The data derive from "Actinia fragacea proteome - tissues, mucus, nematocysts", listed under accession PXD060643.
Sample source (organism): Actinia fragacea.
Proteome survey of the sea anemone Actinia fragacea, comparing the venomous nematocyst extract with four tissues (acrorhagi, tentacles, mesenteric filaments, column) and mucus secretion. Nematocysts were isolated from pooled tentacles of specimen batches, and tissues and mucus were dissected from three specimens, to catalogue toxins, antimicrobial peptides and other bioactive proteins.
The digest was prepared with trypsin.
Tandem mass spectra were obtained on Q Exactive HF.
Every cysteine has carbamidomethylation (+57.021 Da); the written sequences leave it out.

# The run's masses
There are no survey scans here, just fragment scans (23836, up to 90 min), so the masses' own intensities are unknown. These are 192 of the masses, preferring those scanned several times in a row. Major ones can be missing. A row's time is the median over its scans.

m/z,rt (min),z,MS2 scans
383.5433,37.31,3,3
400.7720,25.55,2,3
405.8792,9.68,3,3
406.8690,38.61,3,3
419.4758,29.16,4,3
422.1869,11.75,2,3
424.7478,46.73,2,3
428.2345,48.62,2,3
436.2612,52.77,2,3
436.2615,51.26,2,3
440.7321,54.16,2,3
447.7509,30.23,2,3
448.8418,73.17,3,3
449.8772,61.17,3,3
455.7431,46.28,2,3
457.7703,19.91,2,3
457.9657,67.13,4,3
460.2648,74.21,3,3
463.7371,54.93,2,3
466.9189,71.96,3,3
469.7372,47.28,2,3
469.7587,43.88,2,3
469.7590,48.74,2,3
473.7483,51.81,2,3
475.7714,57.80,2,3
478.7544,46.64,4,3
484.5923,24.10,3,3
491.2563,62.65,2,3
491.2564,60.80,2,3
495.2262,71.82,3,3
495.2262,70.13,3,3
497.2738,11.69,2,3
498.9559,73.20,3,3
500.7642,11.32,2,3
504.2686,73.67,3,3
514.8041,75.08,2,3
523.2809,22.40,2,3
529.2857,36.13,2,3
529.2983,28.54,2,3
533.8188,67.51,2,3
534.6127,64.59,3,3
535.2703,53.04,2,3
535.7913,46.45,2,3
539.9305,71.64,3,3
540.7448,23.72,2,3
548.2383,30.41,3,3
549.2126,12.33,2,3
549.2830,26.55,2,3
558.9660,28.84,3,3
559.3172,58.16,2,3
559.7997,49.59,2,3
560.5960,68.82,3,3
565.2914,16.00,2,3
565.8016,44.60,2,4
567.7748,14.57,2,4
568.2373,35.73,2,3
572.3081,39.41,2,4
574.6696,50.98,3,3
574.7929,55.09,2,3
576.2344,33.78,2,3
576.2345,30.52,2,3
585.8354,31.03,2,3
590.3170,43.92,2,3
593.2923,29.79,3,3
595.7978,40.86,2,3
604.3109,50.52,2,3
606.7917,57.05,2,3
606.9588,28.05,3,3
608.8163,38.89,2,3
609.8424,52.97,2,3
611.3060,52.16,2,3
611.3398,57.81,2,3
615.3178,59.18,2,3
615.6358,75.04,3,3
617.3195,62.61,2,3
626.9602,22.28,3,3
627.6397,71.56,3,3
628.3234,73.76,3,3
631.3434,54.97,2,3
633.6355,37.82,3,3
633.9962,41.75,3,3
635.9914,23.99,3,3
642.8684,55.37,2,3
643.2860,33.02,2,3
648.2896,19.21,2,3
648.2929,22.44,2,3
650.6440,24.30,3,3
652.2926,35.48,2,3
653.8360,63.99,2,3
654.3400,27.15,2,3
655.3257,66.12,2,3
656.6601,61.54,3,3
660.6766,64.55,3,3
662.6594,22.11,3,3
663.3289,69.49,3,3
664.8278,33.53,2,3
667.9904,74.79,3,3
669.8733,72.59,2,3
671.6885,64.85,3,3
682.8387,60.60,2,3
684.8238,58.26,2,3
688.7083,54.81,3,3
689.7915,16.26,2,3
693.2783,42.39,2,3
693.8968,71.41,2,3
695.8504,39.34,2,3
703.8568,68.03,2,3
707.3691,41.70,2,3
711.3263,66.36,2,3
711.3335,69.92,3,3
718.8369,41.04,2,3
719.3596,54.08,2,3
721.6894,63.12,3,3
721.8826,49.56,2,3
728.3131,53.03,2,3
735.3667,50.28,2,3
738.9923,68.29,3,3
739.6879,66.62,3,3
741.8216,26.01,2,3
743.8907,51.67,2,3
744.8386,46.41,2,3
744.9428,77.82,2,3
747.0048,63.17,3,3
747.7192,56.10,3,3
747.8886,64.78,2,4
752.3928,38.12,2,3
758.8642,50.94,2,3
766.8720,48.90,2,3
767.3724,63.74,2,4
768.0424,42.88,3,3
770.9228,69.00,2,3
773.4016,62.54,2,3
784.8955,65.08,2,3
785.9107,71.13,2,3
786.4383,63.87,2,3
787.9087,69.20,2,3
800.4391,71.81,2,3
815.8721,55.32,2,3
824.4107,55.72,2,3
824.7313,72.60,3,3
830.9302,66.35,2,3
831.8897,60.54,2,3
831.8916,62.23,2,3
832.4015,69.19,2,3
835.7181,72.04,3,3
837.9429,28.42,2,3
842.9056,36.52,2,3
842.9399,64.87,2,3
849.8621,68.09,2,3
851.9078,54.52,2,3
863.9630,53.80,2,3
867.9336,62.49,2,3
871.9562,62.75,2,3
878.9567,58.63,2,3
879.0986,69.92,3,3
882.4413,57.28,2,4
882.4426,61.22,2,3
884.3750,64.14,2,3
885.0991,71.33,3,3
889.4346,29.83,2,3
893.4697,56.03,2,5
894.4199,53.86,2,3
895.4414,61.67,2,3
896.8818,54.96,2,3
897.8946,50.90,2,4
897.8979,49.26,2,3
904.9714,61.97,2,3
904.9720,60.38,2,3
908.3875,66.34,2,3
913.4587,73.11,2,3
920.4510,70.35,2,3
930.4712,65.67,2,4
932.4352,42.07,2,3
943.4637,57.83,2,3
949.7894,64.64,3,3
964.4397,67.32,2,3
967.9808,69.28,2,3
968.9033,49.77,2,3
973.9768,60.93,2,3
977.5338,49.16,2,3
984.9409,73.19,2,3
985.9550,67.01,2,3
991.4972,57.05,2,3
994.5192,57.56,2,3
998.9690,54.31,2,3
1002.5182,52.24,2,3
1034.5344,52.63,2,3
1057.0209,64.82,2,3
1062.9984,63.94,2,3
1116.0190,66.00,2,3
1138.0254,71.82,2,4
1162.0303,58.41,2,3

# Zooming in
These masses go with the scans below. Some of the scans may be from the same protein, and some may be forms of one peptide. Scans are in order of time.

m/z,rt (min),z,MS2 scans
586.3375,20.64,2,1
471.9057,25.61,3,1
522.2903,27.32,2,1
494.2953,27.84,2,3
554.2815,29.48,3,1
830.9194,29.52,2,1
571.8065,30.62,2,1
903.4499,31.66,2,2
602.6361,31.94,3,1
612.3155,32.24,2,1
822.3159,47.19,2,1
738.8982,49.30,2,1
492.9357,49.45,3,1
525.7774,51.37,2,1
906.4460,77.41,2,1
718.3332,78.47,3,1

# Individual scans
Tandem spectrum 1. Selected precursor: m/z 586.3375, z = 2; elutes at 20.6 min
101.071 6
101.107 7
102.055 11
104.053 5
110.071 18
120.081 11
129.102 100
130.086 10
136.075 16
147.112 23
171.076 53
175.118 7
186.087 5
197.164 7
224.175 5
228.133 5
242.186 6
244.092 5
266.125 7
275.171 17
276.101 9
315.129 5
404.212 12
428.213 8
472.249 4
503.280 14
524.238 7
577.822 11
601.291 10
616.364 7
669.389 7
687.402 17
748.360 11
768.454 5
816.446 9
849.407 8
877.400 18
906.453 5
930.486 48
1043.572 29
Top hit: KLNEAIVEGAK 99%
Ion assignments:
mz,ion
101.11,a1+
102.06,imm(E)
129.10,y1-H2O+
130.09,y1-NH3+
147.11,y1+
224.18,b2-H2O+
242.19,b2+
275.17,y3+
315.13,internal NEA
404.21,y4+
428.21,internal LNEA
503.28,y5+
577.82,parent-NH3++
616.36,y6+
669.39,b6+
687.40,y7+
768.45,b7+
816.45,y8+
930.49,y9+
1043.57,y10+

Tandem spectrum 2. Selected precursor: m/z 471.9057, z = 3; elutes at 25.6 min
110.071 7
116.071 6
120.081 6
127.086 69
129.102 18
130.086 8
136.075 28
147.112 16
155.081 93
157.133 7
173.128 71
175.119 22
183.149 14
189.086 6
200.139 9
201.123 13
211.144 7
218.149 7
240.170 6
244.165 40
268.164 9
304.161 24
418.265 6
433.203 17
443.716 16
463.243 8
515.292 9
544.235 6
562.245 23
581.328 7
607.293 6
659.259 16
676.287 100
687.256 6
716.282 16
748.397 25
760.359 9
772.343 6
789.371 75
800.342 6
Top hit: SLSTNYPNKFDK 90%
Ion assignments:
mz,ion
120.08,imm(F)
129.10,y1-H2O+
130.09,y1-NH3+
136.08,imm(Y)
147.11,y1+
173.13,a2+
201.12,b2+
607.29,y10++
748.40,y6+

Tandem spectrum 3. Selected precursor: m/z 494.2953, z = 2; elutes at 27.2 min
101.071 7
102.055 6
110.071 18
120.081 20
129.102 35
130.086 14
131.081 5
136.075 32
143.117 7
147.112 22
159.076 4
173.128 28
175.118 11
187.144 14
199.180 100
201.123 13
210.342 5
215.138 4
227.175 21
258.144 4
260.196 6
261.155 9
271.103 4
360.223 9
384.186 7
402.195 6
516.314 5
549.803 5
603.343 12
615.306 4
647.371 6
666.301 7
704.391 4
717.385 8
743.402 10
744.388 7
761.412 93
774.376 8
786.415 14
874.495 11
Top hit: LIGTSGAQLK 99%
Ion assignments:
mz,ion
101.07,imm(Q)
129.10,y1-H2O+
130.09,y1-NH3+
131.08,internal GT-CO
147.11,y1+
159.08,internal GT
199.18,a2+
227.18,b2+
260.20,y2+
516.31,y5+
603.34,y6+
704.39,y7+
743.40,y8-H2O+
744.39,y8-NH3+
761.41,y8+
874.50,y9+

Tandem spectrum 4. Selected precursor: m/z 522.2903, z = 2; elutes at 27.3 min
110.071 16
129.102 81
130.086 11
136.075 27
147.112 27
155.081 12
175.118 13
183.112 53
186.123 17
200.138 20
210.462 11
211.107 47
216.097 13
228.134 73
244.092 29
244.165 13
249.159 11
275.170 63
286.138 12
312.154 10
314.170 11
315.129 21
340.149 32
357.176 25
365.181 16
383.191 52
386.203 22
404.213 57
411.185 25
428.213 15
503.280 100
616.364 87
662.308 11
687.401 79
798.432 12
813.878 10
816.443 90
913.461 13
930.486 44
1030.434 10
Relative to scan 1, this peptide measures about 128.09 Da lighter. The peaks in common include scan 1's y1+, y3+, y4+, y5+, y6+, y7+, y8+ and y9+.
Top hit: LNEAIVEGAK 99%
Ion assignments:
mz,ion
129.10,y1-H2O+
130.09,y1-NH3+
147.11,y1+
200.14,a2+
211.11,b2-NH3+
216.10,internal NE-CO
228.13,b2+
244.09,internal NE
275.17,y3+
286.14,internal VEG
314.17,internal EAI
315.13,internal NEA
340.15,b3-NH3+
357.18,b3+
386.20,y4-H2O+
404.21,y4+
411.19,b4-NH3+
428.21,b4+
503.28,y5+
616.36,y6+
687.40,y7+
798.43,y8-H2O+
816.44,y8+
913.46,y9-NH3+
930.49,y9+

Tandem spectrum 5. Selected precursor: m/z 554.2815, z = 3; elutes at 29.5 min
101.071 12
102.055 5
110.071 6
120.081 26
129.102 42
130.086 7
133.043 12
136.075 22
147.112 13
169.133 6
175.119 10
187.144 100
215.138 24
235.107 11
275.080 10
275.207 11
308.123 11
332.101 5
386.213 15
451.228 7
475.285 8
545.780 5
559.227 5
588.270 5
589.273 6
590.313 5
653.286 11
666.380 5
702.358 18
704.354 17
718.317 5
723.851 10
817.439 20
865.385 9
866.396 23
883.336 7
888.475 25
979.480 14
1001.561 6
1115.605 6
Top hit: TLGNCNLALNDAEKK 99%
Ion assignments:
mz,ion
102.06,imm(E)
129.10,y1-H2O+
130.09,y1-NH3+
133.04,imm(C(cam))
147.11,y1+
187.14,a2+
215.14,b2+
275.08,internal NC
275.21,y2+
332.10,internal GNC
475.29,y4+
590.31,y5+
704.35,y6+
723.85,y13++
817.44,y7+
888.48,y8+
1001.56,y9+
1115.61,y10+

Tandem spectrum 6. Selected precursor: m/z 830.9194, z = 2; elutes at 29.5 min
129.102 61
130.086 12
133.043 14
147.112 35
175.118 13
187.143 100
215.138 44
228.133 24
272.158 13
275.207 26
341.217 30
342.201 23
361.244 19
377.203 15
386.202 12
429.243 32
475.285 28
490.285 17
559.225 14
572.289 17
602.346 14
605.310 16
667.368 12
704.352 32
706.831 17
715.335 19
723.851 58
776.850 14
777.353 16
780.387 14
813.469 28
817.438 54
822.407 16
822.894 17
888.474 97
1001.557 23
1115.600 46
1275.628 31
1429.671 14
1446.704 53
Same neutral mass as scan 5, at another charge and at about the same time. Recurring here: that scan's y2+, y4+, y6+, y7+, y8+, y9+, y10+ and y13++.
Top hit: TLGNCNLALNDAEKK 99%
Ion assignments:
mz,ion
129.10,y1-H2O+
130.09,y1-NH3+
133.04,imm(C(cam))
147.11,y1+
187.14,a2+
215.14,b2+
228.13,internal NL
272.16,b3+
275.21,y2+
386.20,b4+
475.29,y4+
704.35,y6+
715.34,y13-NH3++
723.85,y13++
780.39,y14++
817.44,y7+
822.41,parent-NH3++
888.47,y8+
1001.56,y9+
1115.60,y10+
1275.63,y11+
1429.67,y13-NH3+
1446.70,y13+

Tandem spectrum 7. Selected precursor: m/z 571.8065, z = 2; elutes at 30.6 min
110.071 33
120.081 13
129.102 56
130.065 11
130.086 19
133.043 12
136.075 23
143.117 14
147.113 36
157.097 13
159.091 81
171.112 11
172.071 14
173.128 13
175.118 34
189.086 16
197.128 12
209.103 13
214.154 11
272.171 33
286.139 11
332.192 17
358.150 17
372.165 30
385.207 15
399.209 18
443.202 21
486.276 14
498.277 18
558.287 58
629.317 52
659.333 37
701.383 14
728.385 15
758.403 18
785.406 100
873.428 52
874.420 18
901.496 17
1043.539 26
Top hit: VGIDVTPEGQK 99%
Ion assignments:
mz,ion
129.10,a2+
130.09,y1-NH3+
147.11,y1+
157.10,b2+
286.14,internal GID
332.19,y3+
385.21,b4+
558.29,y5+
659.33,y6+
758.40,y7+
873.43,y8+
1043.54,y10+
Probably co-isolated: NGWGVMVSHR (2+), giving b2+ 172.07, y1+ 175.12, b3+ 358.15, y3+ 399.21, y4+ 498.28, y5+ 629.32, y6+ 728.39, y7+ 785.41

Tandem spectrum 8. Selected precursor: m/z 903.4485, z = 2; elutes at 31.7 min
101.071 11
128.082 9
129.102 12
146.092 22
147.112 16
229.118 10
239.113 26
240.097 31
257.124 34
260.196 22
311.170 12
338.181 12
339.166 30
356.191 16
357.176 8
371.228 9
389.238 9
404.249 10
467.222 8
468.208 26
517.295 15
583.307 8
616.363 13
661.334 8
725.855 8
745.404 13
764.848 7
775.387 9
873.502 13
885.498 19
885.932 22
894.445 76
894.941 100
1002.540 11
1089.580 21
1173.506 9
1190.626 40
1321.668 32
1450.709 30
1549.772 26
Top hit: QQVEMTSEKEVQELK 99%
Ion assignments:
mz,ion
101.07,a1+
129.10,y1-H2O+
147.11,y1+
229.12,internal VE
239.11,b2-H2O+
240.10,b2-NH3+
257.12,b2+
260.20,y2+
338.18,b3-H2O+
339.17,b3-NH3+
356.19,b3+
357.18,internal QVE
371.23,y3-H2O+
389.24,y3+
467.22,b4-H2O+
468.21,b4-NH3+
517.30,y4+
616.36,y5+
661.33,y11++
725.86,y12++
745.40,y6+
764.85,b13-H2O++
775.39,y13++
873.50,y7+
894.45,parent-H2O++
894.94,parent-NH3++
1002.54,y8+
1089.58,y9+
1173.51,b10-NH3+
1190.63,y10+
1321.67,y11+
1450.71,y12+
1549.77,y13+

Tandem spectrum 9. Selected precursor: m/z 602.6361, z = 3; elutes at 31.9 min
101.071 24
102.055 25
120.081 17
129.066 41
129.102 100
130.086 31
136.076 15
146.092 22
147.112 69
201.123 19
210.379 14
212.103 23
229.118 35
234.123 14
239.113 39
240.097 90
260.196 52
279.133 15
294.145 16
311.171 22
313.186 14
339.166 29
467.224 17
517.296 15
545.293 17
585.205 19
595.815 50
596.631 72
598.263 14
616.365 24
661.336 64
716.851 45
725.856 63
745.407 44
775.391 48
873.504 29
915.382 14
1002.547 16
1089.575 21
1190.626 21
Same neutral mass as scan 8, at another charge and at about the same time. Recurring here: scan 8's y6+, y7+, y8+, y9+, y10+, y11++, y12++ and y13++.
Top hit: QQVEMTSEKEVQELK 99%
Ion assignments:
mz,ion
101.07,a1+
102.06,imm(E)
129.10,y1-H2O+
130.09,y1-NH3+
147.11,y1+
201.12,internal VE-CO
229.12,internal VE
239.11,b2-H2O+
240.10,b2-NH3+
260.20,y2+
339.17,b3-NH3+
467.22,b4-H2O+
517.30,y4+
545.29,y9++
595.82,y10++
596.63,parent-H2O+++
598.26,b5-H2O+
616.37,y5+
661.34,y11++
716.85,y12-H2O++
725.86,y12++
745.41,y6+
775.39,y13++
873.50,y7+
915.38,b8-H2O+
1002.55,y8+
1089.58,y9+
1190.63,y10+

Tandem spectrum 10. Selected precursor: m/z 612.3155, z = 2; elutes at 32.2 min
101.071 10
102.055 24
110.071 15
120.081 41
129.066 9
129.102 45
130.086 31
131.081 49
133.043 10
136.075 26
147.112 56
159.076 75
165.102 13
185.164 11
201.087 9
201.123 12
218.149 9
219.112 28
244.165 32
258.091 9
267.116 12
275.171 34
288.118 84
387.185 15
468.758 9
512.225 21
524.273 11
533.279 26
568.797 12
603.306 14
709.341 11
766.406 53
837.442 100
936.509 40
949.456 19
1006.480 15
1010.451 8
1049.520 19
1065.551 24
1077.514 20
Top hit: KNSTEFIEQK 30%
Ion assignments:
mz,ion
101.07,imm(Q)
102.06,imm(E)
120.08,imm(F)
129.10,y1-H2O+
130.09,y1-NH3+
147.11,y1+
275.17,y2+
387.19,y3-NH3+
603.31,parent-H2O++
949.46,b8+
1049.52,a9+
1077.51,b9+

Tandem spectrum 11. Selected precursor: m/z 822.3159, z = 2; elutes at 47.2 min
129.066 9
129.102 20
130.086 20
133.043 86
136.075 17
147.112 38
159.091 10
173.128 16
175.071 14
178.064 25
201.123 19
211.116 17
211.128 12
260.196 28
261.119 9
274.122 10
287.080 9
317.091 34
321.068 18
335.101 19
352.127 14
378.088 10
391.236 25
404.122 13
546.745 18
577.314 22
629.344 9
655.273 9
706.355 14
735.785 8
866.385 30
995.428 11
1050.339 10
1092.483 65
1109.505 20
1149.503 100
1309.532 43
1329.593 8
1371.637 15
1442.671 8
Top hit: SSCCGPECEWMIK 90%
Ion assignments:
mz,ion
129.10,y1-H2O+
130.09,y1-NH3+
133.04,imm(C(cam))
147.11,y1+
159.09,imm(W)
175.07,b2+
260.20,y2+
317.09,b3-H2O+
321.07,internal CC
335.10,b3+
378.09,internal CCG
391.24,y3+
546.75,y8++
577.31,y4+
655.27,y10++
706.36,y5+
866.39,y6+
995.43,y7+
1092.48,y8+
1149.50,y9+
1309.53,y10+

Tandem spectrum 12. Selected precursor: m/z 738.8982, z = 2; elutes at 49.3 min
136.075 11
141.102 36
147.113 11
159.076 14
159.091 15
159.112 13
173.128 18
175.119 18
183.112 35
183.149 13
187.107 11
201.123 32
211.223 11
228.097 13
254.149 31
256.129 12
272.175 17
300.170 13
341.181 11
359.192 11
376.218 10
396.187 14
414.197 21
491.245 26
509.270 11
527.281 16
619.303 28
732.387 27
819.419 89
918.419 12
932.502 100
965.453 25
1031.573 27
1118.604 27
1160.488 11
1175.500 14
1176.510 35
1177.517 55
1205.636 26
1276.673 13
Top hit: LSASSVLSLQDQTK 99%
Ion assignments:
mz,ion
147.11,y1+
159.08,internal SA
159.11,internal SV-CO
173.13,a2+
183.11,b2-H2O+
187.11,internal SV
201.12,b2+
254.15,b3-H2O+
341.18,b4-H2O+
359.19,b4+
376.22,y3+
491.25,y4+
527.28,b6-H2O+
619.30,y5+
732.39,y6+
819.42,y7+
932.50,y8+
1031.57,y9+
1118.60,y10+
1205.64,y11+
1276.67,y12+

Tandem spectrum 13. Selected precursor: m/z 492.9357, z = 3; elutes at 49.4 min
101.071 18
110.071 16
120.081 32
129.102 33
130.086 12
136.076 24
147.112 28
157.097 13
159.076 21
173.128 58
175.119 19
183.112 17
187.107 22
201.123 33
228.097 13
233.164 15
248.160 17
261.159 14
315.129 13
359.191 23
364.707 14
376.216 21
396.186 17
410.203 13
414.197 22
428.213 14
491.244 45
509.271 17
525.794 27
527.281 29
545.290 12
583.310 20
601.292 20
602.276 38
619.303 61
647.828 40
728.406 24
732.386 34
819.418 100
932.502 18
Same neutral mass as scan 12, in a different charge state and at about the same time. Shared peaks include that scan's b4+, y1+, y3+, y4+, y5+, y6+, y7+ and y8+.
Top hit: LSASSVLSLQDQTK 99%
Ion assignments:
mz,ion
101.07,imm(Q)
129.10,y1-H2O+
130.09,y1-NH3+
147.11,y1+
159.08,internal SA
173.13,a2+
183.11,b2-H2O+
187.11,internal SV
201.12,b2+
248.16,y2+
359.19,b4+
376.22,y3+
428.21,b5-H2O+
491.24,y4+
527.28,b6-H2O+
545.29,b6+
601.29,y5-H2O+
602.28,y5-NH3+
619.30,y5+
732.39,y6+
819.42,y7+
932.50,y8+

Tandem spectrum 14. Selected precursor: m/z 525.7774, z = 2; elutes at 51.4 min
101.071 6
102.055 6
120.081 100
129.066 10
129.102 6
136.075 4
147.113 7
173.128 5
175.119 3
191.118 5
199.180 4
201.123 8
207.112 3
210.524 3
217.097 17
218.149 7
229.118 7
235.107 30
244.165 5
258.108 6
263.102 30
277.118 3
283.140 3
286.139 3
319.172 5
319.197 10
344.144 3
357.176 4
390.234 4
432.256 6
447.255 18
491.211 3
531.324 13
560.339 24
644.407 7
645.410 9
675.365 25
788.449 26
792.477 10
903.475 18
Top hit: FDLDLGATAK 99%
Ion assignments:
mz,ion
120.08,imm(F)
129.10,y1-H2O+
147.11,y1+
201.12,y2-NH3+
218.15,y2+
229.12,internal DL
235.11,a2+
263.10,b2+
286.14,internal DLG
319.20,y3+
344.14,internal DLD
357.18,internal DLGA
390.23,y4+
447.26,y5+
491.21,b4+
560.34,y6+
675.37,y7+
788.45,y8+
903.48,y9+
Probably co-isolated: GAEFIVLGSR (2+), giving b2+ 129.07, y1+ 175.12, b3+ 258.11, y3+ 319.17, y4+ 432.26, y5+ 531.32, y6+ 644.41

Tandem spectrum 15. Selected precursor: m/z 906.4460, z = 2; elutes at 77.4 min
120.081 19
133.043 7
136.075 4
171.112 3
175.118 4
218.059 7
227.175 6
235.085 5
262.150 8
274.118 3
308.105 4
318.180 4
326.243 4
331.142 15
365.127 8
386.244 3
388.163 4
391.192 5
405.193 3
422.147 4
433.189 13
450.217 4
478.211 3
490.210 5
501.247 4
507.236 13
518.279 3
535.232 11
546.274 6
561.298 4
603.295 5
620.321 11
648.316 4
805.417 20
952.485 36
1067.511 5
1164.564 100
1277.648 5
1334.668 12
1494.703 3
Top hit: LGFCGLPDFPFGLESR 99%
Ion assignments:
mz,ion
120.08,imm(F)
133.04,imm(C(cam))
171.11,b2+
175.12,y1+
218.06,internal CG
262.15,y2+
308.11,internal FC
318.18,b3+
331.14,internal CGL
365.13,internal GFC
391.19,y3+
422.15,internal GFCG
450.22,a4+
478.21,b4+
507.24,a5+
535.23,b5+
561.30,y5+
620.32,a6+
648.32,b6+
805.42,y7+
952.49,y8+
1067.51,y9+
1164.56,y10+
1277.65,y11+
1334.67,y12+
1494.70,y13+

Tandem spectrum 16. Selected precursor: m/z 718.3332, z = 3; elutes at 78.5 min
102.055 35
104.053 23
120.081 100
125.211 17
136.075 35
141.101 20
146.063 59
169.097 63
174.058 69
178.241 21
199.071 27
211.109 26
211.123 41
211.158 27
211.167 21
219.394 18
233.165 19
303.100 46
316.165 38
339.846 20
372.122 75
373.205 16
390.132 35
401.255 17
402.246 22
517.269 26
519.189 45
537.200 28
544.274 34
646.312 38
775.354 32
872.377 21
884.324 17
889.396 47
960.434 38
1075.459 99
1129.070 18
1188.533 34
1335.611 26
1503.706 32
Top hit: (+42.01)-MESFLPAFIDANEEDQVR 99%
Ion assignments:
mz,ion
102.06,imm(E)
104.05,imm(M)
120.08,imm(F)
141.10,internal PA-CO
146.06,a1+
169.10,internal PA
174.06,b1+
303.10,b2+
316.17,internal PAF
372.12,b3-H2O+
390.13,b3+
402.25,y3+
517.27,y4+
519.19,b4-H2O+
537.20,b4+
544.27,internal PAFID
646.31,y5+
775.35,y6+
872.38,y7-NH3+
889.40,y7+
960.43,y8+
1075.46,y9+
1188.53,y10+
1335.61,y11+
1503.71,y13+

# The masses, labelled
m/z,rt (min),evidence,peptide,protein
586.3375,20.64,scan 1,KLNEAIVEGAK,Dolichyl-diphosphooligosaccharide--protein glycosyltransferase subunit 2 (A0A6P8HJS3)
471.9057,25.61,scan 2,SLSTNYPNKFDK,Dolichyl-diphosphooligosaccharide--protein glycosyltransferase subunit 2 (A0A6P8HJS3)
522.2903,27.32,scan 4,LNEAIVEGAK,Dolichyl-diphosphooligosaccharide--protein glycosyltransferase subunit 2 (A0A6P8HJS3)
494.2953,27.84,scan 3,LIGTSGAQLK,Dolichyl-diphosphooligosaccharide--protein glycosyltransferase subunit 2 (A0A6P8HJS3)
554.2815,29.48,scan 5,TLGNCNLALNDAEKK,Dolichyl-diphosphooligosaccharide--protein glycosyltransferase subunit 2 (A0A6P8HJS3)
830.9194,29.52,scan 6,TLGNCNLALNDAEKK,Dolichyl-diphosphooligosaccharide--protein glycosyltransferase subunit 2 (A0A6P8HJS3)
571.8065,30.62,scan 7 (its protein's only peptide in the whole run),VGIDVTPEGQK,Protein LSM12 homolog A-like (A0A6P8HFA5) (rests on one peptide)
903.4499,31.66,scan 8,QQVEMTSEKEVQELK,Betaine--homocysteine S-methyltransferase 1-like isoform X1 (A0A6P8I1E8)
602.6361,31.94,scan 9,QQVEMTSEKEVQELK,Betaine--homocysteine S-methyltransferase 1-like isoform X1 (A0A6P8I1E8)
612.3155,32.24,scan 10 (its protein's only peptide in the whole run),KNSTEFIEQK (only a guess),"Nephrocystin-3 (A0A6P8J0W8), if the peptide is right (rests on one peptide)"
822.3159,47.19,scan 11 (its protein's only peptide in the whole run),SSCCGPECEWMIK,Uncharacterized protein LOC116304236 (A0A6P8ISD3) (rests on one peptide)
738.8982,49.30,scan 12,LSASSVLSLQDQTK,Dolichyl-diphosphooligosaccharide--protein glycosyltransferase subunit 2 (A0A6P8HJS3)
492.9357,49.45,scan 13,LSASSVLSLQDQTK,Dolichyl-diphosphooligosaccharide--protein glycosyltransferase subunit 2 (A0A6P8HJS3)
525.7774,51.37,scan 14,FDLDLGATAK,Dolichyl-diphosphooligosaccharide--protein glycosyltransferase subunit 2 (A0A6P8HJS3)
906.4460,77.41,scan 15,LGFCGLPDFPFGLESR,Betaine--homocysteine S-methyltransferase 1-like isoform X1 (A0A6P8I1E8)
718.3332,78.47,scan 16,(+42.01)-MESFLPAFIDANEEDQVR,Eukaryotic translation initiation factor 3 subunit M (A0A6P8IRN8)

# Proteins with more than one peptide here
- Scans 1, 2, 3, 4, 5, 6, 12, 13 and 14: 7 peptides of Dolichyl-diphosphooligosaccharide--protein glycosyltransferase subunit 2 (LOC116290094, A0A6P8HJS3, Actinia tenebrosa). These scans cover residues 21-34, 96-120, 378-387, 414-425 and 481-490 of its 652 residues.
- Scans 8, 9 and 15: 2 peptides of Betaine--homocysteine S-methyltransferase 1-like isoform X1 (LOC116297504, A0A6P8I1E8, Actinia tenebrosa). These scans cover residues 256-271 and 382-396 of its 408 residues.